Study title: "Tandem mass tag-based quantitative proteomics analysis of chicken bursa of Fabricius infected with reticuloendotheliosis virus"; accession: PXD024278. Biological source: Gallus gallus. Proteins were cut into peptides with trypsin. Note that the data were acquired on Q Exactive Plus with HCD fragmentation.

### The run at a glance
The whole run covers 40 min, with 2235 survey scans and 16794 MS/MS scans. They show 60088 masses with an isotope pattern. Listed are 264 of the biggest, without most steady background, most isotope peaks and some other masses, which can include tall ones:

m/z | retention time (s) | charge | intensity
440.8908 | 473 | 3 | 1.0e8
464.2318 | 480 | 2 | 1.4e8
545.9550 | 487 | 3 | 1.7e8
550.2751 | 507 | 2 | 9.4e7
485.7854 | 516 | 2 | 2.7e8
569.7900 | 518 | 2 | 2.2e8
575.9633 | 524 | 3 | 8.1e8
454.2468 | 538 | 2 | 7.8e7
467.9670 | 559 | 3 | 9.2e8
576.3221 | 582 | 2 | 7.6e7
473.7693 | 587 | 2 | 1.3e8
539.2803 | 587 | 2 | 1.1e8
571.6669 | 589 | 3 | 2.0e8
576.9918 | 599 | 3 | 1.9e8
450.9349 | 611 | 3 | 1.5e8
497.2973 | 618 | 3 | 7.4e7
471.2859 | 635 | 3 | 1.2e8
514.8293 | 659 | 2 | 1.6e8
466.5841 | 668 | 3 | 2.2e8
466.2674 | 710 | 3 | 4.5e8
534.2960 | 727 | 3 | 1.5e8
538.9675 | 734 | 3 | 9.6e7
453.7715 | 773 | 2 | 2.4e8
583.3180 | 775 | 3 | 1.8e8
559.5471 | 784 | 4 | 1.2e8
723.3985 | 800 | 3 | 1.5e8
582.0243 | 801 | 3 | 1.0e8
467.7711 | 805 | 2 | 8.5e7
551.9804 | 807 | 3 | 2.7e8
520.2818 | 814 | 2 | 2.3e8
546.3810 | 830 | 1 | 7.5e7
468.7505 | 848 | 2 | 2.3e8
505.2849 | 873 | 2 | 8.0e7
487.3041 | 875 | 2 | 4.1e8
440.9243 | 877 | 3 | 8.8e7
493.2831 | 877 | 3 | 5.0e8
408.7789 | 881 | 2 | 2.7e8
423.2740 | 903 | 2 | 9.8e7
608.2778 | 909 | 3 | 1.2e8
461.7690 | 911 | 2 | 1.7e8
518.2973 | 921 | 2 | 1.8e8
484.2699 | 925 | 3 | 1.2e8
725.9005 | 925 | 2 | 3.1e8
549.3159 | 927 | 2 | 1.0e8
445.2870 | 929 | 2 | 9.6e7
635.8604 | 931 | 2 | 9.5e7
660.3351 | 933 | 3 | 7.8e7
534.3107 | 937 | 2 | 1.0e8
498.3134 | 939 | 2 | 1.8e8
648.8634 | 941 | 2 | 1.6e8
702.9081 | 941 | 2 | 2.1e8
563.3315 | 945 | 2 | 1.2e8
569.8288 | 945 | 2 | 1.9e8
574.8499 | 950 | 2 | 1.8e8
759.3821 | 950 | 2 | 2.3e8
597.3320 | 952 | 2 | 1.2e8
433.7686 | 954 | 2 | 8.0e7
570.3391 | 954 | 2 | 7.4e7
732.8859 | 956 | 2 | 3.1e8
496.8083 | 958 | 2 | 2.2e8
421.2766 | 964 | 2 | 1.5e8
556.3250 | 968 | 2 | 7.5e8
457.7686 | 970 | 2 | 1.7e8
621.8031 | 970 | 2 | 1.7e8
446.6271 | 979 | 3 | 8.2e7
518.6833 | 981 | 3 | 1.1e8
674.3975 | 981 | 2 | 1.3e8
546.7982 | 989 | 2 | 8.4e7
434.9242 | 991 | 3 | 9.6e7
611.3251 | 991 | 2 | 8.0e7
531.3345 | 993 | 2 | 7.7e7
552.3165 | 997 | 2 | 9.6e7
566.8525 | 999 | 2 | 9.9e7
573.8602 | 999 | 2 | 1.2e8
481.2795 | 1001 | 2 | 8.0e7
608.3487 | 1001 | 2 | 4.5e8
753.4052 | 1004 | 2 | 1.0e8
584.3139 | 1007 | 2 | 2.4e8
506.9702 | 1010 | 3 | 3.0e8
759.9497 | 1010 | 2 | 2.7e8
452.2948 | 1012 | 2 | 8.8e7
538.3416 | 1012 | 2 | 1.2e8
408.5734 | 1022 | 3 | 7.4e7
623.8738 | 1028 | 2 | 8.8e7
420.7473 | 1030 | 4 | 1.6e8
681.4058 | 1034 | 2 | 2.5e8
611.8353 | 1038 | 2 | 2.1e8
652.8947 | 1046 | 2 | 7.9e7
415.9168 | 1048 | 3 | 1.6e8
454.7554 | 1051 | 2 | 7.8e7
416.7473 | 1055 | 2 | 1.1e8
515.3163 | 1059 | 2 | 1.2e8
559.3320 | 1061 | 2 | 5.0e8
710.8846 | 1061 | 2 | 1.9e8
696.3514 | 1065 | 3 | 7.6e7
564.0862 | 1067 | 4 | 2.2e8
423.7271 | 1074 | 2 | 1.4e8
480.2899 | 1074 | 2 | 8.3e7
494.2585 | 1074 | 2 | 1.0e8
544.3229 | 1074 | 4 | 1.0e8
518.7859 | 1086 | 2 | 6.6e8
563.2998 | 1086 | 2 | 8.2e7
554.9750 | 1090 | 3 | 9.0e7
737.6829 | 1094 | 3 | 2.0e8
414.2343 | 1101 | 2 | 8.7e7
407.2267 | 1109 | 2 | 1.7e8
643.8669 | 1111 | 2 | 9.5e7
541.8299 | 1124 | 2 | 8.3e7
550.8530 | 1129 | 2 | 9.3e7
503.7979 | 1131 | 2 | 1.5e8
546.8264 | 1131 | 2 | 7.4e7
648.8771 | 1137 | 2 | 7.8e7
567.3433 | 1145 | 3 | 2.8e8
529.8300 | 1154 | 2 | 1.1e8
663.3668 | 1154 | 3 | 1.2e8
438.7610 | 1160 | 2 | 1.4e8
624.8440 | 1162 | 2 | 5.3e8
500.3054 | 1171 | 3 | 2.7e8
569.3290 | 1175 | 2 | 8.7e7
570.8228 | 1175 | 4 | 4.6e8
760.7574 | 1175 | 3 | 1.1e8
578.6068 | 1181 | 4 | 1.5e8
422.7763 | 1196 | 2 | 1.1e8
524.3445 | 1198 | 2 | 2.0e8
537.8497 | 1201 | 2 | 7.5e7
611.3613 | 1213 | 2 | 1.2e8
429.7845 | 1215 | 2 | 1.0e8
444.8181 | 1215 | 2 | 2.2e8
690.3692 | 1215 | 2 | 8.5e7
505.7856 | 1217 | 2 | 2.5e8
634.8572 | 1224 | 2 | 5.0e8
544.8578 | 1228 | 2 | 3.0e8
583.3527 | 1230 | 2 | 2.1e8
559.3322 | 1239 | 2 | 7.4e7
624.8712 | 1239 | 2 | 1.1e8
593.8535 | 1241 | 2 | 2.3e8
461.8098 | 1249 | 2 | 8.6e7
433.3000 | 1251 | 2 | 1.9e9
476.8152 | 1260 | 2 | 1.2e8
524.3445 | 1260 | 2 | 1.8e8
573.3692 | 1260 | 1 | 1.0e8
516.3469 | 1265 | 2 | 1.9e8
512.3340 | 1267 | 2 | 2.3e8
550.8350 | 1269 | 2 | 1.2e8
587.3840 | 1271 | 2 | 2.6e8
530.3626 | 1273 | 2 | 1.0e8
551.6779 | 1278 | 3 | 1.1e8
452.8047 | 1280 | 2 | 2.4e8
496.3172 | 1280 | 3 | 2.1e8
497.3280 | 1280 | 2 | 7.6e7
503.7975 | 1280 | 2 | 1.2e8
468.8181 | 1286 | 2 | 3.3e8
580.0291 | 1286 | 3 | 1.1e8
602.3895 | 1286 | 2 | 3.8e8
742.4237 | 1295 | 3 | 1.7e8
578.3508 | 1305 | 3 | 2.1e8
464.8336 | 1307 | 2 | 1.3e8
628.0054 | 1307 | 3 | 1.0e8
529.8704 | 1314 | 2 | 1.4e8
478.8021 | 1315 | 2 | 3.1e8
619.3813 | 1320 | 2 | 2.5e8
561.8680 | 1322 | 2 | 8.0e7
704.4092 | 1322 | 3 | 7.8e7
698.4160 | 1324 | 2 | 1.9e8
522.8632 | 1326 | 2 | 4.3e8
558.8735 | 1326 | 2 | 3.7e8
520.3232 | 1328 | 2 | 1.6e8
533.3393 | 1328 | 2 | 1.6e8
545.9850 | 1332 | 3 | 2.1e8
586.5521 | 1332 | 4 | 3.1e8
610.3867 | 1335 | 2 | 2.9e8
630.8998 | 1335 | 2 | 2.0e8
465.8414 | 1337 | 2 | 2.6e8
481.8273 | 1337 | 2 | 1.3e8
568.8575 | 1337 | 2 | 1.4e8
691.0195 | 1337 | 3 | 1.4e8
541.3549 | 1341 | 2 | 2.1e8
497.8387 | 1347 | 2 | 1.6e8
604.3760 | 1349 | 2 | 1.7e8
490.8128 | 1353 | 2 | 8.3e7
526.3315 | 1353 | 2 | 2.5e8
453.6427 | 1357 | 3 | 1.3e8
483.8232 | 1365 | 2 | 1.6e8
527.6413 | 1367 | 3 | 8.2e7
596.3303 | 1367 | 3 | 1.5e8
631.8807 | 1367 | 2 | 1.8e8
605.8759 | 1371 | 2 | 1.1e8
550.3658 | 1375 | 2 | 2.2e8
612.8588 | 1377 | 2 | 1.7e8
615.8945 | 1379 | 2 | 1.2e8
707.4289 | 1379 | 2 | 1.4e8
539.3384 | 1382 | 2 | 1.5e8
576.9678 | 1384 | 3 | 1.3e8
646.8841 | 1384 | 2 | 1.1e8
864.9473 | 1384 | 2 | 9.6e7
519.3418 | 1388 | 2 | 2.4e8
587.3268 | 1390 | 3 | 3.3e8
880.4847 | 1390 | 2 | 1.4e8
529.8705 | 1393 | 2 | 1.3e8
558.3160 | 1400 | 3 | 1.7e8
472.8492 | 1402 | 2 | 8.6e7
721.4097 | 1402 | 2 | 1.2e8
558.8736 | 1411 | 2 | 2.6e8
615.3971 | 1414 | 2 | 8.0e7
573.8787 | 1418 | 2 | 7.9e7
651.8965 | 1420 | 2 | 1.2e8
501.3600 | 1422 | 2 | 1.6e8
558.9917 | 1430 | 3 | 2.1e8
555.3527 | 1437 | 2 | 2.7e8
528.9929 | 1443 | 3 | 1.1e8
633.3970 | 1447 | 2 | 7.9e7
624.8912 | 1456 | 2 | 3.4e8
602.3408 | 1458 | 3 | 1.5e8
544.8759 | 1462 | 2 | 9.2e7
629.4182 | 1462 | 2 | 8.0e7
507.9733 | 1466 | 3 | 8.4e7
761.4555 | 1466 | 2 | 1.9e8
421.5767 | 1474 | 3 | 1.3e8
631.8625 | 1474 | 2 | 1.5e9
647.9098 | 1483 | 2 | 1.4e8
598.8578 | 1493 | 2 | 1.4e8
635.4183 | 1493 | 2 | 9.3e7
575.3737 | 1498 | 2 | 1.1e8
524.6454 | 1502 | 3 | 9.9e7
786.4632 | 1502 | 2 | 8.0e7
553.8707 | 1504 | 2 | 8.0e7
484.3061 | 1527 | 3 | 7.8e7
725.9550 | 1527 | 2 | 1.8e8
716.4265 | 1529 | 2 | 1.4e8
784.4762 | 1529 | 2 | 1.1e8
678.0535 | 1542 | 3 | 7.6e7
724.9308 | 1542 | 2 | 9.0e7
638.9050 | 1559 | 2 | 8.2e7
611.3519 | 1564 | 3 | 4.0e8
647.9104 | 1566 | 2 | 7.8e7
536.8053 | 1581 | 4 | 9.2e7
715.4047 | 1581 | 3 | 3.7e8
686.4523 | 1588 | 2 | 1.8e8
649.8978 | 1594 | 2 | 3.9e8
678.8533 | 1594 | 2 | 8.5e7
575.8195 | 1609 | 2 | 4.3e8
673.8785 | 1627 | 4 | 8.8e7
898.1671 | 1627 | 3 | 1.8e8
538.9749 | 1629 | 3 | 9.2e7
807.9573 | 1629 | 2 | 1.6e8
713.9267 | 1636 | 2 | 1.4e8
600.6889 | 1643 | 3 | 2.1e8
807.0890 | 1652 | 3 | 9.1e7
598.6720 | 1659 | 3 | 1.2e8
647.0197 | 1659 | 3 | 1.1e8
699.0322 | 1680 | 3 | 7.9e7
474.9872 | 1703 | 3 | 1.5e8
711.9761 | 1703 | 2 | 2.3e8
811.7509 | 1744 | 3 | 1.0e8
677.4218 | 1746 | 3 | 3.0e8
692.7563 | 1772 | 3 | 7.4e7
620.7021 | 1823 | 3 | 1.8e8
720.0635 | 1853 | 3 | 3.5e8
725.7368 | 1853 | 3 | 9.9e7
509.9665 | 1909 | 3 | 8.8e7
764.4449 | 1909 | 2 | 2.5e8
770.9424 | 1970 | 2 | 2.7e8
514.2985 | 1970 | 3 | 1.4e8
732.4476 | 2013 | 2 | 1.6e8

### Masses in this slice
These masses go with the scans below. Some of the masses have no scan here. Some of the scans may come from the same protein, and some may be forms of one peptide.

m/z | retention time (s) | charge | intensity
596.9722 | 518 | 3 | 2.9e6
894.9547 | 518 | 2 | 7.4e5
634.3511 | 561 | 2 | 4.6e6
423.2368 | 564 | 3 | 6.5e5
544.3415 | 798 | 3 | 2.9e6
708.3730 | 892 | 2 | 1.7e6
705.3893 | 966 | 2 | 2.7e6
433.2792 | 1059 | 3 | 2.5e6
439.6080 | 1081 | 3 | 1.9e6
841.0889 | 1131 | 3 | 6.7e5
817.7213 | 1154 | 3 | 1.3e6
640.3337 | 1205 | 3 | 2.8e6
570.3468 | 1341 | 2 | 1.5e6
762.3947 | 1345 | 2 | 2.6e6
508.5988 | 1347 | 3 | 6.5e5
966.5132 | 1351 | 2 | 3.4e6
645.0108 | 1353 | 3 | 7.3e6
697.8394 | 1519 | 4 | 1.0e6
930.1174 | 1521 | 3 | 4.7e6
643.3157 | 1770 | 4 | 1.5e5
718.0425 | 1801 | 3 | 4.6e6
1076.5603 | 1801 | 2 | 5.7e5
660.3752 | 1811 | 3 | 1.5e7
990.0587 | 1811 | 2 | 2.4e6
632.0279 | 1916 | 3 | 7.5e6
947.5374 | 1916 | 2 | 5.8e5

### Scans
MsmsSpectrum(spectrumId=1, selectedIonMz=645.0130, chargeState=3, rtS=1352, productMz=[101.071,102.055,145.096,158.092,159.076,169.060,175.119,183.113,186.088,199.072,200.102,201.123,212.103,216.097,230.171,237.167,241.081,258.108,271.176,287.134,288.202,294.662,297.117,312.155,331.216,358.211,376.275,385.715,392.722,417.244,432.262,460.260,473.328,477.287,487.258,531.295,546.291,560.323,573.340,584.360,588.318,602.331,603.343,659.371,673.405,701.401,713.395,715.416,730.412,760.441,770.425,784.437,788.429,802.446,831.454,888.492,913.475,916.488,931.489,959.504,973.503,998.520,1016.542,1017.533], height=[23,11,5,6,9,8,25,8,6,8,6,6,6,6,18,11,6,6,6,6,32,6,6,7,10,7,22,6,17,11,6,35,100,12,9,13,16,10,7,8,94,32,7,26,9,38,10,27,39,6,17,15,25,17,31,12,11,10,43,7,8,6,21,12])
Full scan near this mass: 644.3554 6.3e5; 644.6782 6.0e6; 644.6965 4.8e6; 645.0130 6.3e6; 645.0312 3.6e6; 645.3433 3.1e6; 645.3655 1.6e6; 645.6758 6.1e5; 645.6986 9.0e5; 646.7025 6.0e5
Peak labels: 588.318 b(3)+; 730.412 y(6)+; 701.401 b(4)+; 460.260 b(2)+; 288.202 y(2)+; 831.454 y(7)+; 659.371 y(5)+; 788.429 b(5)+; 175.119 y(1)+; 101.071 imm Q; 1016.542 y(9)+; 230.171 cleaved tag; 770.425 b(5)-H2O+; 546.291 y(4)+; 888.492 a(6)+; 417.244 y(3)+; 102.055 imm E; 331.216 b(1)+; 916.488 b(6)+; 560.323 a(3)+; 673.405 a(4)+; 973.503 b(7)+; 183.113 internal LS-H2O; 959.504 y(8)+; 760.441 a(5)+; 216.097 internal SQ; 271.176 y(2)-NH3+; 258.108 internal EQ; 201.123 internal LS; 186.088 internal QG; 158.092 y(1)-NH3+; 287.134 internal GQT; 432.262 a(2)+; 998.520 y(9)-H2O+
Top candidate: [TMT6plex]-TEQLSQGQTALEELR isolated at M+1
Confidence: high
Other possibilities: nothing close

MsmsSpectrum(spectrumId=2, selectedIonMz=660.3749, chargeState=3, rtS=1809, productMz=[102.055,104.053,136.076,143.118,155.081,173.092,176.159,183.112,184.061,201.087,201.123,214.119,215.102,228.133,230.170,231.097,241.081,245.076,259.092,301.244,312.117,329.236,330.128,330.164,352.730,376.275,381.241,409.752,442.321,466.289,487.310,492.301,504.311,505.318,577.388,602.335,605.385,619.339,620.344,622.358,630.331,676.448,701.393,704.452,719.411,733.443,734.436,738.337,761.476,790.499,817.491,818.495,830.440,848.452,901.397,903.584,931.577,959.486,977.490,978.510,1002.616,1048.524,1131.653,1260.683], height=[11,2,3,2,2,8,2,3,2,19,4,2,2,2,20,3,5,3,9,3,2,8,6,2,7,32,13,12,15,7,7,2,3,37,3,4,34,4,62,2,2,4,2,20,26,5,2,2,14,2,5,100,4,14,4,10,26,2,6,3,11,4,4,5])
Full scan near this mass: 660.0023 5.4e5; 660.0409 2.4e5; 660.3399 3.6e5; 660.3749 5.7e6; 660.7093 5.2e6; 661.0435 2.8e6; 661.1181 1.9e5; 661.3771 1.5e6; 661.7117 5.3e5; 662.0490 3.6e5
Peak labels: 818.495 b(6)+; 620.344 y(3)+; 505.318 y(2)+; 605.385 b(3)+; 376.275 y(1)+; 931.577 b(7)+; 719.411 y(4)+; 704.452 b(4)+; 230.170 cleaved tag; 201.087 internal AE; 442.321 b(2)+; 848.452 y(5)+; 761.476 b(5)+; 1002.616 b(8)+; 102.055 imm E; 903.584 a(7)+; 259.092 internal EE; 329.236 b(1)+; 173.092 internal AE-CO; 487.310 y(2)-H2O+; 330.128 internal AEE; 977.490 y(6)+; 241.081 internal EE-H2O; 1131.653 b(9)+; 1048.524 y(7)+; 830.440 y(5)-H2O+; 602.335 y(3)-H2O+; 136.076 imm Y; 301.244 a(1)+; 231.097 internal EE-CO; 577.388 a(3)+; 245.076 internal DE; 228.133 internal GGL; 312.117 internal AEE-H2O; 790.499 a(6)+; 215.102 internal VD; 701.393 y(4)-H2O+; 959.486 y(6)-H2O+; 214.119 internal VGG
Top candidate: [TMT6plex]-VLYVGGLAEEVDEK[TMT6plex]
Confidence: high
Other possibilities: nothing close

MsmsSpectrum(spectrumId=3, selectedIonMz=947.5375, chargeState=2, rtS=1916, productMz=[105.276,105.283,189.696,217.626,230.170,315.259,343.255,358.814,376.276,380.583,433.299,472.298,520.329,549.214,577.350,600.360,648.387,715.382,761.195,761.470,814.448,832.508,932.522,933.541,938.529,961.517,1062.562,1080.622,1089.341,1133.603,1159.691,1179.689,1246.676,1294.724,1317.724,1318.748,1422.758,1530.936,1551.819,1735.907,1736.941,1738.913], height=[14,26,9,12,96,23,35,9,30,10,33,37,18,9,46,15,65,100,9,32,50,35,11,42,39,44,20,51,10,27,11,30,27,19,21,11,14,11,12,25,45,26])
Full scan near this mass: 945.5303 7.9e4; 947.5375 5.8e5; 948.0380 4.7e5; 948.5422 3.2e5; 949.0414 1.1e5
Peak labels: 715.382 b(4)+; 230.170 cleaved tag; 648.387 y(5)+; 1080.622 y(9)+; 814.448 b(5)+; 577.350 y(4)+; 961.517 b(6)+; 938.529 precursor-H2O++; 472.298 b(2)+; 343.255 b(1)+; 832.508 y(7)+; 433.299 y(2)+; 761.470 y(6)+; 1179.689 y(10)+; 376.276 y(1)+; 1133.603 b(8)+; 1246.676 b(9)+; 315.259 a(1)+; 1317.724 b(10)+; 1062.562 b(7)+; 1294.724 y(11)+; 520.329 y(3)+; 600.360 b(3)+; 1422.758 y(12)+; 1551.819 y(13)+
Top candidate: [TMT6plex]-LEQDVFTALAGSGK[TMT6plex]
Confidence: high
Other possibilities: nothing close

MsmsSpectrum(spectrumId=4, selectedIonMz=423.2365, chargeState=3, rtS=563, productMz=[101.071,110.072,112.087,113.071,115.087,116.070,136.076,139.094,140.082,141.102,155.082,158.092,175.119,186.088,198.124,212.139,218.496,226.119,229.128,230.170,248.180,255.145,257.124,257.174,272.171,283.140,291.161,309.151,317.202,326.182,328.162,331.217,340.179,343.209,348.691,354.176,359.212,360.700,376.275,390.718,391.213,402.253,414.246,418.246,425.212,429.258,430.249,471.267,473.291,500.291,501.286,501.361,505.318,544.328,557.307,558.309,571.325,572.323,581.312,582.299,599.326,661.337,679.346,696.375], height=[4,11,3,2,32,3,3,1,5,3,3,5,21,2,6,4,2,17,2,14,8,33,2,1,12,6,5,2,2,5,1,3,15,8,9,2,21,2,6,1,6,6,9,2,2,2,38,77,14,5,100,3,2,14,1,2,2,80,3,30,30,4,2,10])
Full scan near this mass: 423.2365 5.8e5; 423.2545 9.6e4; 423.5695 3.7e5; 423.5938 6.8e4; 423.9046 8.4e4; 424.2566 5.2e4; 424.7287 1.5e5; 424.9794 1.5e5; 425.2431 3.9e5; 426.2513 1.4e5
Peak labels: 501.286 b(3)+; 572.323 b(4)+; 471.267 y(5)+; 430.249 b(2)+; 255.145 y(2)-NH3+; 599.326 y(6)+; 582.299 y(6)-NH3+; 359.212 b(1)+; 175.119 y(1)+; 226.119 internal PQ; 340.179 y(7)-NH3++; 230.170 cleaved tag; 473.291 a(3)+; 544.328 a(4)+; 272.171 y(2)+; 696.375 y(7)+; 414.246 y(4)+; 348.691 y(7)++; 343.209 y(3)+; 402.253 a(2)+; 198.124 internal PQ-CO; 283.140 internal PQG; 158.092 y(1)-NH3+; 326.182 y(3)-NH3+; 101.071 imm Q; 331.217 a(1)+; 112.087 imm R-NH3; 257.124 internal QGA; 425.212 internal PQGAA; 679.346 y(7)-NH3+; 354.176 internal APQG; 186.088 internal QG; 328.162 internal QGAA
Top candidate: [TMT6plex]-EAAAPQGAAPR
Confidence: high
Other possibilities: nothing close

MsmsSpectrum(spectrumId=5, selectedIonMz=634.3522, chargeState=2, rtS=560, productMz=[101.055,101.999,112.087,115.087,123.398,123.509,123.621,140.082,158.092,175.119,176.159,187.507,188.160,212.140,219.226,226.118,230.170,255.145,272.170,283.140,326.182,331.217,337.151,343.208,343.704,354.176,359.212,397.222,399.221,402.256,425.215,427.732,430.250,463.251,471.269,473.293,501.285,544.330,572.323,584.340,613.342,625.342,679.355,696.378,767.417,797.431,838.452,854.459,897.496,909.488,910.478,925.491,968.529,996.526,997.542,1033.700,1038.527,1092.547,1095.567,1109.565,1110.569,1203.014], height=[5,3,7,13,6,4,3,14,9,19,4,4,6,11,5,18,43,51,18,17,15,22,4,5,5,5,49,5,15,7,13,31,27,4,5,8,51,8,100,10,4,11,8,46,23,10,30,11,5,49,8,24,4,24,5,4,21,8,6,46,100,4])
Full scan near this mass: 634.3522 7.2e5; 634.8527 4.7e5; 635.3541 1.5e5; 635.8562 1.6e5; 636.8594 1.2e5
Same neutral mass as scan 4, in a different charge state and at about the same time. The peaks in common include that scan's b(2)+, b(3)+, b(4)+, y(1)+, y(2)+, y(3)+, y(5)+ and y(7)+.
Peak labels: 572.323 b(4)+; 255.145 y(2)-NH3+; 501.285 b(3)+; 909.488 y(10)+; 359.212 b(1)+; 696.378 y(7)+; 230.170 cleaved tag; 838.452 y(9)+; 430.250 b(2)+; 925.491 b(8)+; 996.526 b(9)+; 767.417 y(8)+; 331.217 a(1)+; 175.119 y(1)+; 272.170 y(2)+; 226.118 internal PQ; 283.140 internal PQG; 326.182 y(3)-NH3+; 425.215 internal PQGAA; 625.342 precursor-H2O++; 854.459 b(7)+; 797.431 b(6)+; 158.092 y(1)-NH3+; 473.293 a(3)+; 679.355 y(7)-NH3+; 544.330 a(4)+; 112.087 imm R-NH3; 402.256 a(2)+; 397.222 y(4)-NH3+; 897.496 a(8)+; 354.176 internal APQG; 343.208 y(3)+; 471.269 y(5)+; 968.529 a(9)+
Top candidate: [TMT6plex]-EAAAPQGAAPR
Confidence: high
Other possibilities: nothing close

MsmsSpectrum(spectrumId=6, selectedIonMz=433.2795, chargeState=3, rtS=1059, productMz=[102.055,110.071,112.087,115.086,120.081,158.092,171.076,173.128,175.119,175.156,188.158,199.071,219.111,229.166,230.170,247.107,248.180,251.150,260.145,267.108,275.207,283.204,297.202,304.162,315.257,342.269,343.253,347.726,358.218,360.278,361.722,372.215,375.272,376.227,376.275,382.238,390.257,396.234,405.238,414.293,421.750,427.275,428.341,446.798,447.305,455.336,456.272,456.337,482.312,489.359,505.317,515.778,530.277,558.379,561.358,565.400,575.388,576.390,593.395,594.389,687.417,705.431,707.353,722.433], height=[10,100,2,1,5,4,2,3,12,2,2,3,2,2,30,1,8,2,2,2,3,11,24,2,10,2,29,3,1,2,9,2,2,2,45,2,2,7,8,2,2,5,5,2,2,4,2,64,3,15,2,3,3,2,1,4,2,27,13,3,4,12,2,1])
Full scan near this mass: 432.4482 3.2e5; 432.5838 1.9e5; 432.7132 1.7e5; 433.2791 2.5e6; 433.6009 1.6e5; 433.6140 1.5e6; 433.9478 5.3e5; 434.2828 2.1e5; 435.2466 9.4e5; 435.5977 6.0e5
Peak labels: 110.071 imm H; 456.337 b(2)+; 376.275 y(1)+; 230.170 cleaved tag; 343.253 b(1)+; 576.390 y(3)+; 297.202 b(3)++; 489.359 y(2)+; 593.395 b(3)+; 705.431 y(4)+; 102.055 imm E; 315.257 a(1)+; 361.722 b(4)++; 405.238 b(5)++; 396.234 b(5)-H2O++; 428.341 a(2)+; 427.275 precursor-H2O+++; 687.417 y(4)-H2O+; 565.400 a(3)+; 421.750 y(5)++; 267.108 internal HE; 558.379 y(3)-H2O+; 251.150 internal LH; 575.388 b(3)-H2O+; 722.433 b(4)+
Top candidate: [TMT6plex]-ILHESIK[TMT6plex]
Confidence: high
Other possibilities: nothing close

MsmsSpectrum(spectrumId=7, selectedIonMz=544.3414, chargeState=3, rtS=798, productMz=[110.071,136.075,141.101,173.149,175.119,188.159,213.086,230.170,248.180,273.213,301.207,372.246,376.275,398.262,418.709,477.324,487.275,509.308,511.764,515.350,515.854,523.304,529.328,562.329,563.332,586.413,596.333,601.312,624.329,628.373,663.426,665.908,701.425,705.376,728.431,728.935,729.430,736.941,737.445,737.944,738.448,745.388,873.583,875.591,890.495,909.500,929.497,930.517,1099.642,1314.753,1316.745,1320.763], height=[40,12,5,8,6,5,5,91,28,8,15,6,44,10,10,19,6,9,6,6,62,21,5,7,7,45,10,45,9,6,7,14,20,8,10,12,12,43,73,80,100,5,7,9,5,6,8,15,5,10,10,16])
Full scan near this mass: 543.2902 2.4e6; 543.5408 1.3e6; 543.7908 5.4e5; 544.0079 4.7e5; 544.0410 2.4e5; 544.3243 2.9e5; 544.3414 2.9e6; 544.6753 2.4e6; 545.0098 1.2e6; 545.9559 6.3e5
Peak labels: 230.170 cleaved tag; 515.854 y(5)++; 601.312 b(4)+; 586.413 y(3)+; 376.275 y(1)+; 523.304 b(6)++; 301.207 b(1)+; 665.908 y(8)++; 273.213 a(1)+; 628.373 b(8)++; 372.246 b(2)+
Top candidate: [TMT6plex]-AANDSK[TMT6plex]PIK[TMT6plex]
Confidence: medium
Other possibilities: nothing close

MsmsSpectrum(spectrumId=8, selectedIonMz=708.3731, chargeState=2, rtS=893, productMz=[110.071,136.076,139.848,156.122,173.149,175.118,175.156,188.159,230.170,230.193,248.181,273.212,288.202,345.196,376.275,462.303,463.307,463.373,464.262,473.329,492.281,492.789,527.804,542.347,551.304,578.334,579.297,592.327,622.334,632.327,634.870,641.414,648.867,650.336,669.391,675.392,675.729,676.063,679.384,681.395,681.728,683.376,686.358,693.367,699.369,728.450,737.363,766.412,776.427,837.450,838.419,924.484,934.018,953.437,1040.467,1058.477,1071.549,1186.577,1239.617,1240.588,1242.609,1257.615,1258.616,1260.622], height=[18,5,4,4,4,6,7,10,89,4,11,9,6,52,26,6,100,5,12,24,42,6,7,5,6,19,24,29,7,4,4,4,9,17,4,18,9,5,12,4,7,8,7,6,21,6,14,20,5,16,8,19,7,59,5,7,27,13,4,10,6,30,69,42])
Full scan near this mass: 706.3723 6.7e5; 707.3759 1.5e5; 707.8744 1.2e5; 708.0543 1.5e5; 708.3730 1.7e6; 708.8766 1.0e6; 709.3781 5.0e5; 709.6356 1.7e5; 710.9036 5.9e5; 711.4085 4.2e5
Peak labels: 463.307 y(2)+; 230.170 cleaved tag; 953.437 b(7)+; 345.196 b(1)+; 1071.549 y(8)+; 376.275 y(1)+; 579.297 b(3)+; 699.369 precursor-H2O++; 766.412 y(5)+; 924.484 y(7)+; 578.334 y(3)+; 650.336 b(4)+; 837.450 y(6)+; 737.363 b(5)+; 679.384 y(4)+; 838.419 b(6)+; 551.304 a(3)+; 1040.467 b(8)+; 632.327 b(4)-H2O+
Top candidate: [TMT6plex]-DFSASTDSK[TMT6plex]
Confidence: high
Other possibilities: nothing close

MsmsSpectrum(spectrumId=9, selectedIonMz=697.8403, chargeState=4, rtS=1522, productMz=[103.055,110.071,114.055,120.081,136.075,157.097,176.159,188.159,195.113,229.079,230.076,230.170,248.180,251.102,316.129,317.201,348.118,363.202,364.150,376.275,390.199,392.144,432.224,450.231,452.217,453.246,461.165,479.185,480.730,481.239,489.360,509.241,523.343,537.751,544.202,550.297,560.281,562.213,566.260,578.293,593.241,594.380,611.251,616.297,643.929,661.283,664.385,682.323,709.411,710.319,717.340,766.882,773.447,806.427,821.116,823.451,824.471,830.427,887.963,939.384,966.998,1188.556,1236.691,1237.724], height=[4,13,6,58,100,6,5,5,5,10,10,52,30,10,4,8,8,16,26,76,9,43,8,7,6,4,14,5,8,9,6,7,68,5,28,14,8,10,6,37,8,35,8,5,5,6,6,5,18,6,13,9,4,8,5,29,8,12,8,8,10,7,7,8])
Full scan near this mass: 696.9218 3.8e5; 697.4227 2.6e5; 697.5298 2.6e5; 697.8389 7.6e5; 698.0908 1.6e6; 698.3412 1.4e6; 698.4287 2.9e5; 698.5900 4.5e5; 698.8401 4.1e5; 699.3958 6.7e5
Peak labels: 136.075 imm Y; 376.275 y(1)+; 523.343 y(2)+; 120.081 imm F; 230.170 cleaved tag; 392.144 b(3)+; 594.380 y(3)+; 823.451 y(5)+; 364.150 a(3)+; 709.411 y(4)+; 363.202 internal PPPA; 461.165 b(4)-H2O+; 230.076 internal ND; 562.213 b(5)-H2O+; 229.079 b(2)+; 251.102 internal YS; 766.882 y(16)++; 481.239 internal PPASGA; 806.427 y(5)-NH3+; 450.231 internal PPPAS; 114.055 b(1)+; 661.283 b(6)-H2O+; 157.097 internal GV; 195.113 internal PP; 479.185 b(4)+; 453.246 y(6)-NH3++
Top candidate: [Acetyl]-ADYSTVPPPASGAPGGGGGGGGGVNDAFK[TMT6plex]
Confidence: fairly high
Other possibilities: nothing close

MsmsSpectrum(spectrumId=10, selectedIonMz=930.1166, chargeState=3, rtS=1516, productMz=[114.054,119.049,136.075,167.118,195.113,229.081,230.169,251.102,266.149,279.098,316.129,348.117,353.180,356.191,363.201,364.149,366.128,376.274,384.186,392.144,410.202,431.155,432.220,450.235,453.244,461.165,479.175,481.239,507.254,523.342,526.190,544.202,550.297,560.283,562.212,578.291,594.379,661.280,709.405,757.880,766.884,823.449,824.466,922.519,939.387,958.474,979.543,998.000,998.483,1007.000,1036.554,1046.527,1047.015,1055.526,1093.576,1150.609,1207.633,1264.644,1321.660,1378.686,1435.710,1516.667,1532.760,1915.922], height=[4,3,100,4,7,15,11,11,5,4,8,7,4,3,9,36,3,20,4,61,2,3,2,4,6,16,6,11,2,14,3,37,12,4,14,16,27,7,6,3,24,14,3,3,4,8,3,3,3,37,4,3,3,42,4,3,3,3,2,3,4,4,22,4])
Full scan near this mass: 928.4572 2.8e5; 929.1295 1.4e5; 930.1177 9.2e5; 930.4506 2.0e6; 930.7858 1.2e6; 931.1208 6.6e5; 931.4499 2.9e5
The same neutral mass as scan 9, in a different charge state and at about the same time. Recurring here: that scan's b(3)+, b(4)+, y(1)+, y(2)+, y(3)+, y(4)+, y(5)+ and y(16)++.
Peak labels: 136.075 imm Y; 392.144 b(3)+; 1055.526 y(23)++; 1007.000 y(22)++; 364.149 a(3)+; 594.379 y(3)+; 766.884 y(16)++; 1532.760 y(16)+; 376.274 y(1)+; 461.165 b(4)-H2O+; 229.081 b(2)+; 823.449 y(5)+; 523.342 y(2)+; 562.212 b(5)-H2O+; 251.102 internal YS; 481.239 internal PPASGA; 230.169 cleaved tag; 363.201 internal PPPA; 958.474 y(21)++; 661.280 b(6)-H2O+; 195.113 internal PP; 348.117 internal DYS-H2O; 453.244 y(6)-NH3++; 709.405 y(4)+; 479.175 b(4)+; 266.149 internal PPA; 450.235 internal PPPAS; 1036.554 y(8)+; 279.098 internal DY; 1093.576 y(9)+; 1915.922 y(21)+; 384.186 internal PASGA; 114.054 b(1)+; 1435.710 y(15)+; 353.180 internal PPAS; 167.118 internal PP-CO; 1047.015 y(23)-NH3++; 998.000 y(22)-H2O++; 1378.686 y(14)+; 1150.609 y(10)+; 1046.527 y(23)-H2O++; 1207.633 y(11)+; 1264.644 y(12)+; 922.519 y(6)+; 979.543 y(7)+; 366.128 internal DYS; 757.880 y(16)-H2O++; 998.483 y(22)-NH3++; 507.254 internal PPPASG; 1321.660 y(13)+; 410.202 internal PPASG
Top candidate: [Acetyl]-ADYSTVPPPASGAPGGGGGGGGGVNDAFK[TMT6plex]
Confidence: high
Other possibilities: nothing close

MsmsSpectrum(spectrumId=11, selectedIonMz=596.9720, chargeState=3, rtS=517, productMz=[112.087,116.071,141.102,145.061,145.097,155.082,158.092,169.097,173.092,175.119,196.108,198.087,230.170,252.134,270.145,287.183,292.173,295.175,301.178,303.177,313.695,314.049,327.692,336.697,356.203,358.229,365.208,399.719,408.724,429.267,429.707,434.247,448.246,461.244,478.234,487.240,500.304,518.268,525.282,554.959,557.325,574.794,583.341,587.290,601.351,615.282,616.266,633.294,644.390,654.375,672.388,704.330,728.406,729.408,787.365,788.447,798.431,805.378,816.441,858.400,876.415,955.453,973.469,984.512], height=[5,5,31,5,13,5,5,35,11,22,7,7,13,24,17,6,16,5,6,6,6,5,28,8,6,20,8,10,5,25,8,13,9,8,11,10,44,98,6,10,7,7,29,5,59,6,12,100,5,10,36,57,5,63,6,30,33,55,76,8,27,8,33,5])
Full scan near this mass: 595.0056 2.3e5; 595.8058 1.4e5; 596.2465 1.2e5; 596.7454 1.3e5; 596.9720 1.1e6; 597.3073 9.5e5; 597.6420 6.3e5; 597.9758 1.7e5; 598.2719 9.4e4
Peak labels: 633.294 y(6)+; 518.268 y(5)+; 816.441 b(7)+; 729.408 b(6)+; 601.351 b(4)+; 704.330 y(7)+; 805.378 y(8)+; 500.304 b(3)+; 672.388 b(5)+; 169.097 internal PA; 798.431 b(7)-H2O+; 973.469 y(10)+; 141.102 internal PA-CO; 788.447 a(7)+; 583.341 b(4)-H2O+; 876.415 y(9)+; 429.267 b(2)+; 252.134 internal PAT-H2O; 175.119 y(1)+; 358.229 b(1)+; 270.145 internal PAT; 230.170 cleaved tag; 145.097 internal AT-CO; 616.266 y(6)-NH3+; 478.234 y(10)-H2O++; 173.092 internal AT; 654.375 b(5)-H2O+; 487.240 y(10)++; 858.400 y(9)-H2O+; 461.244 y(4)+; 955.453 y(10)-H2O+; 429.707 y(9)-H2O++; 615.282 y(6)-H2O+; 787.365 y(8)-H2O+; 303.177 y(2)+; 356.203 y(3)-H2O+; 112.087 imm R-NH3; 145.061 internal GS; 155.082 internal AT-H2O; 158.092 y(1)-NH3+; 644.390 a(5)+
Top candidate: [TMT6plex]-QAATAGSPATAN[Deamidated]GSAQR
Confidence: high
Other possibilities: nothing close

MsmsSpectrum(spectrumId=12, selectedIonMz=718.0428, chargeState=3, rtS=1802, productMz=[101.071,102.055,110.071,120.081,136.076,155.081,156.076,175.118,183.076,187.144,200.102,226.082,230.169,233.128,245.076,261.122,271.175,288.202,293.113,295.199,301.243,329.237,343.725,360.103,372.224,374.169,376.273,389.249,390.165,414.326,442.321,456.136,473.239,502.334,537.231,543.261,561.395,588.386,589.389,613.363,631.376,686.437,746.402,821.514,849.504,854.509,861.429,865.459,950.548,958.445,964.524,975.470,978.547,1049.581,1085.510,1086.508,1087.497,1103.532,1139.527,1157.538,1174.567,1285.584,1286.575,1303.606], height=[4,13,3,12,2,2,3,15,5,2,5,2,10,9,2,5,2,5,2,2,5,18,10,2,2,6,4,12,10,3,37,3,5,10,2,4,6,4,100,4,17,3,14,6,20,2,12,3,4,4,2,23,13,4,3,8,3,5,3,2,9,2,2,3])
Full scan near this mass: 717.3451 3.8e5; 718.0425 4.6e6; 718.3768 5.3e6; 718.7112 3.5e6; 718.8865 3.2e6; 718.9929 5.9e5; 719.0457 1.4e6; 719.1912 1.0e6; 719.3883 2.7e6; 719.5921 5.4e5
Peak labels: 589.389 b(3)+; 442.321 b(2)+; 975.470 y(8)+; 849.504 b(5)+; 329.237 b(1)+; 631.376 y(5)+; 175.118 y(1)+; 746.402 y(6)+; 978.547 b(6)+; 102.055 imm E; 389.249 y(3)+; 120.081 imm F; 861.429 y(7)+; 390.165 internal PYE; 230.169 cleaved tag; 502.334 y(4)+; 233.128 internal PY-CO; 1174.567 y(10)+; 1086.508 y(9)-NH3+; 821.514 a(5)+; 561.395 a(3)+; 301.243 a(1)+; 1103.532 y(9)+; 261.122 internal PY; 200.102 internal AQ; 288.202 y(2)+; 101.071 imm Q; 958.445 y(8)-NH3+; 543.261 y(9)-H2O++; 950.548 a(6)+; 1049.581 b(7)+; 613.363 y(5)-H2O+; 1303.606 y(11)+; 686.437 b(4)+; 414.326 a(2)+; 1085.510 y(9)-H2O+; 293.113 internal YE; 372.224 y(3)-NH3+; 271.175 y(2)-NH3+; 136.076 imm Y; 360.103 internal DDE; 1286.575 y(11)-NH3+; 1157.538 y(10)-NH3+; 245.076 internal DE; 537.231 internal FPYE
Top candidate: [TMT6plex]-VIFPYEAQNDDELTIR
Confidence: high
Other possibilities: nothing close

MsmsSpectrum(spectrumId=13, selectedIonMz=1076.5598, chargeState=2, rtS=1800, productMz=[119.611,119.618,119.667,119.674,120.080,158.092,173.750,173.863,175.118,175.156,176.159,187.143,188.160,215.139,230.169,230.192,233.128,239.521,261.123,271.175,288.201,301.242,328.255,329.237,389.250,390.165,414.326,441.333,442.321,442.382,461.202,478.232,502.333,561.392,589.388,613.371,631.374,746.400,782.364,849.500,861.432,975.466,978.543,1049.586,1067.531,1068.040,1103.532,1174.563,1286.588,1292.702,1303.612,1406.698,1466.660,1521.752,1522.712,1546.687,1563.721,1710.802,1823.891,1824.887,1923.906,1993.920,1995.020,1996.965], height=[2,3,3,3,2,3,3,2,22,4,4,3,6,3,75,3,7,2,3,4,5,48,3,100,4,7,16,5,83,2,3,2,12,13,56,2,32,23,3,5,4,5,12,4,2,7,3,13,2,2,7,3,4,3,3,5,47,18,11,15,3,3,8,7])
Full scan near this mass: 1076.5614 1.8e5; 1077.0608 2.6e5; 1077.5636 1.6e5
The same neutral mass as scan 12, in a different charge state and at about the same time. Recurring here: scan 12's y(4)+, y(5)+, y(6)+, y(7)+, y(8)+, y(9)+, y(10)+ and y(11)+.
Peak labels: 329.237 b(1)+; 442.321 b(2)+; 230.169 cleaved tag; 589.388 b(3)+; 301.242 a(1)+; 1563.721 y(13)+; 631.374 y(5)+; 746.400 y(6)+; 175.118 y(1)+; 1710.802 y(14)+; 414.326 a(2)+; 1824.887 y(15)+ M+1; 1174.563 y(10)+; 561.392 a(3)+; 978.543 b(6)+; 502.333 y(4)+; 1823.891 y(15)+; 1068.040 precursor-NH3++; 233.128 internal PY-CO; 1303.612 y(11)+; 390.165 internal PYE; 849.500 b(5)+; 975.466 y(8)+; 1546.687 y(13)-NH3+; 288.201 y(2)+; 389.250 y(3)+; 861.432 y(7)+; 1466.660 y(12)+; 271.175 y(2)-NH3+; 1049.586 b(7)+; 158.092 y(1)-NH3+; 782.364 y(13)++; 1521.752 b(11)+; 1103.532 y(9)+; 215.139 internal LT; 187.143 internal LT-CO; 261.123 internal PY; 1406.698 b(10)+; 461.202 internal PYEA; 613.371 y(5)-H2O+; 1286.588 y(11)-NH3+; 120.080 imm F
Top candidate: [TMT6plex]-VIFPYEAQNDDELTIR
Confidence: high
Other possibilities: nothing close

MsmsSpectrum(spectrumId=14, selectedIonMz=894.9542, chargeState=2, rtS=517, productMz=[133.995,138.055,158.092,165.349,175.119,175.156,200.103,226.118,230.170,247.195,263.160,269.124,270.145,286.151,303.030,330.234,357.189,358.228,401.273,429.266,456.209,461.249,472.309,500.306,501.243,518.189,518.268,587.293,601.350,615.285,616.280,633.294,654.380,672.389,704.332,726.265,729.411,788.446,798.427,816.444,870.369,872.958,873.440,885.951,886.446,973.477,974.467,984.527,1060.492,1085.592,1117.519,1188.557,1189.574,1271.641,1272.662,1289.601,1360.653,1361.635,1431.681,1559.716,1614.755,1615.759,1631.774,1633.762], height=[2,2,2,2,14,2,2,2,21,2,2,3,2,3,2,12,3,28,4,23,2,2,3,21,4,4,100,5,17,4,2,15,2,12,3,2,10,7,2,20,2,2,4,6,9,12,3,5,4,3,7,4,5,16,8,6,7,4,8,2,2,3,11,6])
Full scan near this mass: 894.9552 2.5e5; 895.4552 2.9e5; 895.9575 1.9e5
Same neutral mass as scan 11, in a different charge state and at about the same time. Shared peaks include scan 11's b(6)+, b(7)+, y(1)+, y(4)+, y(5)+, y(6)+, y(7)+ and y(10)+.
Peak labels: 518.268 y(5)+; 358.228 b(1)+; 429.266 b(2)+; 230.170 cleaved tag; 500.306 b(3)+; 816.444 b(7)+; 601.350 b(4)+; 1271.641 b(12)+; 633.294 y(6)+; 175.119 y(1)+; 330.234 a(1)+; 672.389 b(5)+; 973.477 y(10)+; 729.411 b(6)+; 886.446 precursor-NH3++; 1431.681 y(16)+; 1360.653 y(15)+; 1117.519 y(12)+; 788.446 a(7)+; 885.951 precursor-H2O++; 1289.601 y(14)+; 984.527 b(9)+; 1188.557 y(13)+; 615.285 y(6)-H2O+; 401.273 a(2)+; 501.243 y(5)-NH3+; 1060.492 y(11)+; 286.151 y(2)-NH3+; 704.332 y(7)+; 1085.592 b(10)+; 472.309 a(3)+; 357.189 y(3)-NH3+; 461.249 y(4)+; 200.103 internal AQ; 158.092 y(1)-NH3+; 654.380 b(5)-H2O+; 270.145 internal PAT; 798.427 b(7)-H2O+; 456.209 internal PATAN[Deamidated]
Top candidate: [TMT6plex]-QAATAGSPATAN[Deamidated]GSAQR
Confidence: high
Other possibilities: nothing close

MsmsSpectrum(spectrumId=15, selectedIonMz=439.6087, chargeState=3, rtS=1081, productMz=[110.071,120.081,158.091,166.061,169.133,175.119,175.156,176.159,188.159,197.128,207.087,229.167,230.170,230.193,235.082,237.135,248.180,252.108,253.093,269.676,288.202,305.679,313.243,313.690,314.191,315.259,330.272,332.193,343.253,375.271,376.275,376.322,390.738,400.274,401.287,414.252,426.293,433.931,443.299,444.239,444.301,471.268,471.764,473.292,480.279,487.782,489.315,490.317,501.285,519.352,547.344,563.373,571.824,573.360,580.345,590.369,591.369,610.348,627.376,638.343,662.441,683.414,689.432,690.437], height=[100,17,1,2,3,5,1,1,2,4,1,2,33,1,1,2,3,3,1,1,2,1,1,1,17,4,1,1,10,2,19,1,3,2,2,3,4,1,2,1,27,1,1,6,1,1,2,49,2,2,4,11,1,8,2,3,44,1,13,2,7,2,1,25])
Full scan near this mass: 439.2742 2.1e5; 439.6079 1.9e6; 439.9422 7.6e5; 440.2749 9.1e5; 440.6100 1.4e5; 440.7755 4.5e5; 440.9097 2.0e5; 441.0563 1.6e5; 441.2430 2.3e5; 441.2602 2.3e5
Peak labels: 110.071 imm H; 490.317 y(2)+; 591.369 b(3)+; 230.170 cleaved tag; 444.301 b(2)+; 690.437 b(4)+; 376.275 y(1)+; 314.191 y(3)++; 120.081 imm F; 627.376 y(3)+; 563.373 a(3)+; 343.253 b(1)+; 573.360 b(3)-H2O+; 662.441 a(4)+; 473.292 y(2)-NH3+; 426.293 b(2)-H2O+; 315.259 a(1)+; 414.252 b(5)++; 252.108 internal HN; 237.135 internal VH; 610.348 y(3)-NH3+; 433.931 precursor-NH3+++; 305.679 y(3)-NH3++; 471.268 b(6)++; 487.782 y(6)++
Top candidate: [TMT6plex]-ITFVHNK[TMT6plex]
Confidence: high
Other possibilities: nothing close

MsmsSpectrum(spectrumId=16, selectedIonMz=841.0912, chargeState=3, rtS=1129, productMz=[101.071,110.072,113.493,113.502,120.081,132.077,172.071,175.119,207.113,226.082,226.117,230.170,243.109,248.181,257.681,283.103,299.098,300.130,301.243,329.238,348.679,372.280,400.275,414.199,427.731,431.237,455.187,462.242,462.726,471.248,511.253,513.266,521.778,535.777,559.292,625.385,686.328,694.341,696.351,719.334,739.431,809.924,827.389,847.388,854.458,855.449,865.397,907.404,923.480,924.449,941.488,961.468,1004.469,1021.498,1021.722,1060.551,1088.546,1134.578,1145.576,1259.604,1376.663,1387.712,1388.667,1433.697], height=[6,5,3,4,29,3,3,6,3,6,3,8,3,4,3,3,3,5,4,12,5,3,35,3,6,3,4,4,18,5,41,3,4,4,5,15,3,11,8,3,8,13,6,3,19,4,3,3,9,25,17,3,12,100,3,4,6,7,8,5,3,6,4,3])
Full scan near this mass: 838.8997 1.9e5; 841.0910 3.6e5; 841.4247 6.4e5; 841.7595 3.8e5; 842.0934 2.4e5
Peak labels: 1021.498 y(8)+; 511.253 y(8)++; 400.275 b(2)+; 120.081 imm F; 924.449 y(7)+; 854.458 b(6)+; 462.726 y(7)++; 941.488 b(7)+; 625.385 b(4)+; 329.238 b(1)+; 1004.469 y(8)-NH3+; 923.480 b(7)-H2O+; 739.431 b(5)+; 696.351 y(5)+; 230.170 cleaved tag; 1145.576 b(9)+; 1134.578 y(9)+; 175.119 y(1)+; 101.071 imm Q; 1088.546 b(8)+; 827.389 y(6)+; 300.130 internal GNQ; 110.072 imm H; 348.679 y(5)++; 559.292 y(4)+; 1259.604 b(10)+; 455.187 internal PQND; 301.243 a(1)+; 431.237 y(3)+; 226.117 internal PQ; 243.109 internal QN; 414.199 y(6)++; 1433.697 y(12)+; 172.071 internal GN; 372.280 a(2)+
Top candidate: [TMT6plex]-VAPQNDSFGNQLPPMHQQQR
Confidence: high
Other possibilities: nothing close

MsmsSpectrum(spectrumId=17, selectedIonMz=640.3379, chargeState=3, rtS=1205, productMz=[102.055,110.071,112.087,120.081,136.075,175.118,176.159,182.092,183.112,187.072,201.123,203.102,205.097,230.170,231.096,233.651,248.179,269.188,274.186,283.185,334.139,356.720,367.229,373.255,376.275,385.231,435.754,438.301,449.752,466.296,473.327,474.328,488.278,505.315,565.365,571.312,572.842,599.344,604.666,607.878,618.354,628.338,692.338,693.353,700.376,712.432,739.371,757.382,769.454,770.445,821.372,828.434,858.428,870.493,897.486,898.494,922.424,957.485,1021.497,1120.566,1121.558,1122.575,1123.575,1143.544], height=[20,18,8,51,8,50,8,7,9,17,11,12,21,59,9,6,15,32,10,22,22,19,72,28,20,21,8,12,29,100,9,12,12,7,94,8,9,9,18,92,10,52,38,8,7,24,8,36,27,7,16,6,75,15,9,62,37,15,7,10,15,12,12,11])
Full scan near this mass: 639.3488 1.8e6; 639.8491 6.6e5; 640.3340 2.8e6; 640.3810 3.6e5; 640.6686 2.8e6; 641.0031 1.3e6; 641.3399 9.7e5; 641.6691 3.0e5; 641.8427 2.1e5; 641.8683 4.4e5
Peak labels: 466.296 b(2)+; 565.365 b(3)+; 858.428 y(8)-CH4SO+; 367.229 b(1)+; 898.494 b(6)+; 230.170 cleaved tag; 628.338 y(6)-CH4SO+; 120.081 imm F; 175.118 y(1)+; 692.338 y(6)+; 922.424 y(8)+; 757.382 y(7)-CH4SO+; 449.752 b(6)++; 373.255 y(3)+; 769.454 b(5)+; 712.432 b(4)+; 334.139 internal FGE; 283.185 b(3)++; 385.231 b(5)++; 205.097 internal FG; 102.055 imm E; 356.720 b(4)++; 110.071 imm H; 187.072 internal GE; 821.372 y(7)+; 203.102 internal TE-CO; 488.278 y(4)+; 438.301 a(2)+; 201.123 internal VT; 274.186 y(2)+; 231.096 internal TE; 183.112 internal VT-H2O; 112.087 imm R-NH3; 1021.497 y(9)+; 233.651 b(2)++
Top candidate: [TMT6plex]-HVVFGEVTEGM[Oxidation]DVVR
Confidence: fairly high
Other possibilities: nothing close

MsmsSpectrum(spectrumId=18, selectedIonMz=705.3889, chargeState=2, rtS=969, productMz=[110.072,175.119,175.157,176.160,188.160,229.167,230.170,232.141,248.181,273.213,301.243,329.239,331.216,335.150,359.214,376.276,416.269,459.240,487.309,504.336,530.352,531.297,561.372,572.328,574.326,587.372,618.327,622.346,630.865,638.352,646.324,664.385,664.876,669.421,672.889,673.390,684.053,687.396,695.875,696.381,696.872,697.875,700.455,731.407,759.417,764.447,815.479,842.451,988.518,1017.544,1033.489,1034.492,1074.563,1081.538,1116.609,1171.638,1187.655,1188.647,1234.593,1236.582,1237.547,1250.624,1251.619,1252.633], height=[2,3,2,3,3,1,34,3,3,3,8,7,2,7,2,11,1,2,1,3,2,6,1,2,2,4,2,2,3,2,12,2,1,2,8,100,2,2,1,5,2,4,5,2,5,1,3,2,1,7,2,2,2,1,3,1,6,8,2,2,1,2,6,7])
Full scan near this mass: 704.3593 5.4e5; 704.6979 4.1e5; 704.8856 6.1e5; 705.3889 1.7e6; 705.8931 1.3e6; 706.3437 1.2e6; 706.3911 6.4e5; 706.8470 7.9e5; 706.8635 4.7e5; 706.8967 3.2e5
Peak labels: 673.390 precursor-CH4SO++; 230.170 cleaved tag; 646.324 b(4)+; 376.276 y(1)+; 301.243 a(1)+; 1017.544 y(7)-CH4SO+; 329.239 b(1)+; 531.297 b(3)+; 700.455 y(4)-CH4SO+; 759.417 b(5)+; 696.381 precursor-H2O++; 587.372 y(3)-CH4SO+; 504.336 y(2)+; 815.479 y(5)-CH4SO+; 696.872 precursor-NH3++; 618.327 a(4)+; 1034.492 b(7)+; 416.269 b(2)+; 487.309 y(2)-NH3+; 1081.538 y(7)+; 764.447 y(4)+
Top candidate: [TMT6plex]-VSDDLM[Oxidation]QK[TMT6plex]
Confidence: high
Other possibilities: nothing close

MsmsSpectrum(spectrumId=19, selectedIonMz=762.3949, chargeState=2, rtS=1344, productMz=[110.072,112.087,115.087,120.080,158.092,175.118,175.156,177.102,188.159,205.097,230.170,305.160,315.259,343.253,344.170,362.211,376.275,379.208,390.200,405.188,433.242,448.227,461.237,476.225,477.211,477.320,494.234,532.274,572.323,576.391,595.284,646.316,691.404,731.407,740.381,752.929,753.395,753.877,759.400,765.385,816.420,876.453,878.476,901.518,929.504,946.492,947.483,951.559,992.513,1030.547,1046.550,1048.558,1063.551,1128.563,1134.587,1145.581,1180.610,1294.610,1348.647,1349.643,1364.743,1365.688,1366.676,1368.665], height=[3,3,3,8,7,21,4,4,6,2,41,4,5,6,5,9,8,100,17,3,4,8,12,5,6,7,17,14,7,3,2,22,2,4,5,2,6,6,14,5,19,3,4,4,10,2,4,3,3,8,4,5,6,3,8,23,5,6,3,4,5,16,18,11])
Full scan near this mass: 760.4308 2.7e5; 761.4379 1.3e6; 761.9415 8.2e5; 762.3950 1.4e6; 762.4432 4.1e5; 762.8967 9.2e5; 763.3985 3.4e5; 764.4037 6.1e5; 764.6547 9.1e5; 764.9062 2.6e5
Peak labels: 379.208 y(3)+; 230.170 cleaved tag; 1145.581 b(9)+; 646.316 b(4)+; 175.118 y(1)+; 816.420 b(6)+; 494.234 y(4)+; 390.200 b(1)+; 532.274 b(3)+; 759.400 b(5)+; 461.237 b(2)+; 929.504 b(7)+; 120.080 imm F; 1030.547 b(8)+; 1134.587 y(11)+; 158.092 y(1)-NH3+; 477.211 y(4)-NH3+; 1063.551 y(10)+; 753.395 precursor-H2O++; 753.877 precursor-NH3++; 476.225 y(4)-H2O+; 765.385 y(7)+; 433.242 a(2)+; 731.407 a(5)+; 305.160 y(2)-NH3+; 878.476 y(8)+; 177.102 internal GF-CO; 992.513 y(9)+; 112.087 imm R-NH3; 595.284 y(5)+; 205.097 internal GF
Top candidate: [TMT6plex]-C[Carbamidomethyl]AANLGLTN[Deamidated]GFR
Confidence: high
Other possibilities: nothing close

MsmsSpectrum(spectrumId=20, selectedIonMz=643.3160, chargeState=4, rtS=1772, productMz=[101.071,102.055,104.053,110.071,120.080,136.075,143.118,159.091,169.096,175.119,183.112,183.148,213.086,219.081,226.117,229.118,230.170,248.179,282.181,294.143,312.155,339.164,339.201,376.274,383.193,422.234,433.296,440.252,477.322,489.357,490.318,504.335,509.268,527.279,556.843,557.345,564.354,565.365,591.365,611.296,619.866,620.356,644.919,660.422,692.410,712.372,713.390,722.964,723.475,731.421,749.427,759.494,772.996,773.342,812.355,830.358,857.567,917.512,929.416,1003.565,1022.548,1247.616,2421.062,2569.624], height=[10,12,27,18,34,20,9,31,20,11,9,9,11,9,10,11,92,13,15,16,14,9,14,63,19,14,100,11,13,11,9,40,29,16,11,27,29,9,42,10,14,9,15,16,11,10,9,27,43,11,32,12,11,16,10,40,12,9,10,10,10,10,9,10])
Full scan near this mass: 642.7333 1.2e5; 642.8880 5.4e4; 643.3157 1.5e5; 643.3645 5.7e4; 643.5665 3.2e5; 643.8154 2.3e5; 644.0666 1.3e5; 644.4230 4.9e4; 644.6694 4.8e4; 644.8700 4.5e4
Peak labels: no ion series assigned
Top candidate: not identified

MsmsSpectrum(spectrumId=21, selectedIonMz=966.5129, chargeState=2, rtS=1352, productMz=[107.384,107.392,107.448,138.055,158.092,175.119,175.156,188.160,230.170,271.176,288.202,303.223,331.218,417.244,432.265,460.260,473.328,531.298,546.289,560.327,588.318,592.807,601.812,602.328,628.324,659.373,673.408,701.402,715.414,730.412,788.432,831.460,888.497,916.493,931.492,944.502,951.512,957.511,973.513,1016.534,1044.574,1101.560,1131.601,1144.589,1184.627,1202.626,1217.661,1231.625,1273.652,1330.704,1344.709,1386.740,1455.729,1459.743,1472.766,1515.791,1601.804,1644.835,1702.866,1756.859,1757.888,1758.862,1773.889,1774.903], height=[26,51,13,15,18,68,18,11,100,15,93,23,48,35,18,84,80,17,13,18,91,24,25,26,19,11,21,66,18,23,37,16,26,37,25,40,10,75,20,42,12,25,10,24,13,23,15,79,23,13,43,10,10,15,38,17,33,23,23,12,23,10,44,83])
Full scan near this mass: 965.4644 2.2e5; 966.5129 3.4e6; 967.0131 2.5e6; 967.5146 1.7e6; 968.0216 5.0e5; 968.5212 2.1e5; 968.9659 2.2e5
Peak labels: 230.170 cleaved tag; 288.202 y(2)+; 588.318 b(3)+; 460.260 b(2)+; 1231.625 y(11)+; 957.511 precursor-H2O++; 175.119 y(1)+; 701.402 b(4)+; 331.218 b(1)+; 1344.709 y(12)+; 1016.534 y(9)+; 1472.766 y(13)+; 788.432 b(5)+; 916.493 b(6)+; 417.244 y(3)+; 1601.804 y(14)+; 888.497 a(6)+; 1101.560 b(8)+; 1144.589 y(10)+; 1273.652 b(10)+; 303.223 a(1)+; 1202.626 b(9)+; 1757.888 b(14)+; 1644.835 b(13)+; 730.412 y(6)+; 673.408 a(4)+; 973.513 b(7)+; 158.092 y(1)-NH3+; 432.265 a(2)+; 560.327 a(3)+; 1515.791 b(12)+; 831.460 y(7)+; 271.176 y(2)-NH3+; 546.289 y(4)+; 659.373 y(5)+; 1386.740 b(11)+; 1455.729 y(13)-NH3+
Top candidate: [TMT6plex]-TEQLSQGQTALEELR
Confidence: high
Other possibilities: nothing close

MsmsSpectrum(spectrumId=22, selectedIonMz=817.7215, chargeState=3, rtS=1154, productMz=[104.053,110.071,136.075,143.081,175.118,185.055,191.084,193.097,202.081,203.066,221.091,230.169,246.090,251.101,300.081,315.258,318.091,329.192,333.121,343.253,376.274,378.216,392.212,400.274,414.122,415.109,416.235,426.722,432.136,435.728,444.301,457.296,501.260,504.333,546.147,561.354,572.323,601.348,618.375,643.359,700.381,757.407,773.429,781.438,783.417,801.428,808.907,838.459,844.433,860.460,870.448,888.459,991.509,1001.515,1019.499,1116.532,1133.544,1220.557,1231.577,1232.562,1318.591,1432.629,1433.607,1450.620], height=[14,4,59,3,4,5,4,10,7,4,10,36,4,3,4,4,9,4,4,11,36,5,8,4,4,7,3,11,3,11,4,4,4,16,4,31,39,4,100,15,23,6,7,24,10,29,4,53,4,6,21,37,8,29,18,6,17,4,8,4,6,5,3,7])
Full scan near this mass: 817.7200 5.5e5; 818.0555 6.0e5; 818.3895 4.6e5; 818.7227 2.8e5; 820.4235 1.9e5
Peak labels: 618.375 y(4)+; 136.075 imm Y; 838.459 y(6)+; 572.323 b(4)+; 888.459 b(8)+; 376.274 y(1)+; 230.169 cleaved tag; 561.354 y(3)+; 1001.515 y(7)+; 801.428 b(7)+; 781.438 y(5)+; 700.381 b(6)+; 870.448 b(8)-H2O+; 1019.499 b(9)+; 1133.544 b(10)+; 504.333 y(2)+; 643.359 b(5)+; 104.053 imm M; 343.253 b(1)+; 783.417 b(7)-H2O+; 221.091 internal YG; 193.097 internal YG-CO; 318.091 internal SN[Deamidated]D; 1231.577 y(9)+; 991.509 a(9)+; 1450.620 b(13)+; 202.081 internal NS; 773.429 a(7)+; 860.460 a(8)+; 185.055 internal SN[Deamidated]-H2O; 246.090 internal MN; 203.066 internal SN[Deamidated]; 300.081 internal SN[Deamidated]D-H2O; 601.348 y(4)-NH3+; 315.258 a(1)+; 400.274 b(2)+; 501.260 y(7)++; 333.121 internal SMN; 457.296 b(3)+; 1433.607 b(13)-NH3+; 432.136 internal NSN[Deamidated]D
Top candidate: [TMT6plex]-IGGDAGTSMNSN[Deamidated]DYGYGGQK[TMT6plex]
Confidence: high
Other possibilities: nothing close

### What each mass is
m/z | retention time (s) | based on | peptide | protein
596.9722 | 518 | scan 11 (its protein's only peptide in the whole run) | [TMT6plex]-QAATAGSPATAN[Deamidated]GSAQR | SHC1 (rests on one peptide)
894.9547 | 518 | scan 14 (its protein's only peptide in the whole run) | [TMT6plex]-QAATAGSPATAN[Deamidated]GSAQR | SHC1 (rests on one peptide)
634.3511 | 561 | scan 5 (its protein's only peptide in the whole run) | [TMT6plex]-EAAAPQGAAPR | Protein transport protein Sec24B (Q5ZM67) (rests on one peptide)
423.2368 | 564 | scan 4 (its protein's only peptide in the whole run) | [TMT6plex]-EAAAPQGAAPR | Protein transport protein Sec24B (Q5ZM67) (rests on one peptide)
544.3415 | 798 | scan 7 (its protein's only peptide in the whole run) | [TMT6plex]-AANDSK[TMT6plex]PIK[TMT6plex] (uncertain) | TARS, if the peptide is right (rests on one peptide)
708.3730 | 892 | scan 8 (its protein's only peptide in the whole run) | [TMT6plex]-DFSASTDSK[TMT6plex] | UEVLD (rests on one peptide)
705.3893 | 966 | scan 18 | [TMT6plex]-VSDDLM[Oxidation]QK[TMT6plex] | PSMD3
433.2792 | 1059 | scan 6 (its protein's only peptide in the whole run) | [TMT6plex]-ILHESIK[TMT6plex] | CCDC88A (rests on one peptide)
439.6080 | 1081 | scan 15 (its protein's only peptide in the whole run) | [TMT6plex]-ITFVHNK[TMT6plex] | PMS1 (rests on one peptide)
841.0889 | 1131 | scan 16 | [TMT6plex]-VAPQNDSFGNQLPPMHQQQR | FUBP1
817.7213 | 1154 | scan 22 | [TMT6plex]-IGGDAGTSMNSN[Deamidated]DYGYGGQK[TMT6plex] | FUBP1
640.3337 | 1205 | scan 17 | [TMT6plex]-HVVFGEVTEGM[Oxidation]DVVR | PPIE
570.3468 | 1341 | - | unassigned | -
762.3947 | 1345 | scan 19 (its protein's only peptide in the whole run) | [TMT6plex]-C[Carbamidomethyl]AANLGLTN[Deamidated]GFR | HINT1 (rests on one peptide)
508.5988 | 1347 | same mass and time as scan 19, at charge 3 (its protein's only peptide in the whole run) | [TMT6plex]-C[Carbamidomethyl]AANLGLTN[Deamidated]GFR | HINT1 (rests on one peptide)
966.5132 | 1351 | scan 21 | [TMT6plex]-TEQLSQGQTALEELR | SH3 domain-containing kinase-binding protein 1 (Q5ZMQ7)
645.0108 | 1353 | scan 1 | [TMT6plex]-TEQLSQGQTALEELR isolated at M+1 | SH3 domain-containing kinase-binding protein 1 (Q5ZMQ7)
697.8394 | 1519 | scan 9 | [Acetyl]-ADYSTVPPPASGAPGGGGGGGGGVNDAFK[TMT6plex] | FUBP1
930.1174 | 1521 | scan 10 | [Acetyl]-ADYSTVPPPASGAPGGGGGGGGGVNDAFK[TMT6plex] | FUBP1
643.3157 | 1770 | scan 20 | unassigned | -
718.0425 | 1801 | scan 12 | [TMT6plex]-VIFPYEAQNDDELTIR | SH3 domain-containing kinase-binding protein 1 (Q5ZMQ7)
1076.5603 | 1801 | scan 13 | [TMT6plex]-VIFPYEAQNDDELTIR | SH3 domain-containing kinase-binding protein 1 (Q5ZMQ7)
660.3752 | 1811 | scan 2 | [TMT6plex]-VLYVGGLAEEVDEK[TMT6plex] | PPIE
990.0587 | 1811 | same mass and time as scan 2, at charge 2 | [TMT6plex]-VLYVGGLAEEVDEK[TMT6plex] | PPIE
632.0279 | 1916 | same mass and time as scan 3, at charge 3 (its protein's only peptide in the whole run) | [TMT6plex]-LEQDVFTALAGSGK[TMT6plex] | GMPPA (rests on one peptide)
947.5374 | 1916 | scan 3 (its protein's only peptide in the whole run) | [TMT6plex]-LEQDVFTALAGSGK[TMT6plex] | GMPPA (rests on one peptide)

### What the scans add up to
- Scans 1, 12, 13 and 21: 2 peptides of SH3 domain-containing kinase-binding protein 1 (RCJMB04_1g20, Q5ZMQ7). These scans cover residues 349-364 and 673-687 of its 739 residues.
- Scans 2 and 17: 2 peptides of Peptidyl-prolyl cis-trans isomerase E (PPIE, A0A8V0Z3A2). These scans cover residues 7-20 and 262-276 of its 301 residues.
- Scans 9, 10, 16 and 22: 3 peptides of Far upstream element-binding protein 1 (FUBP1, A0A8V0ZP79). These scans cover residues 23-51, 64-83 and 118-137 of its 685 residues.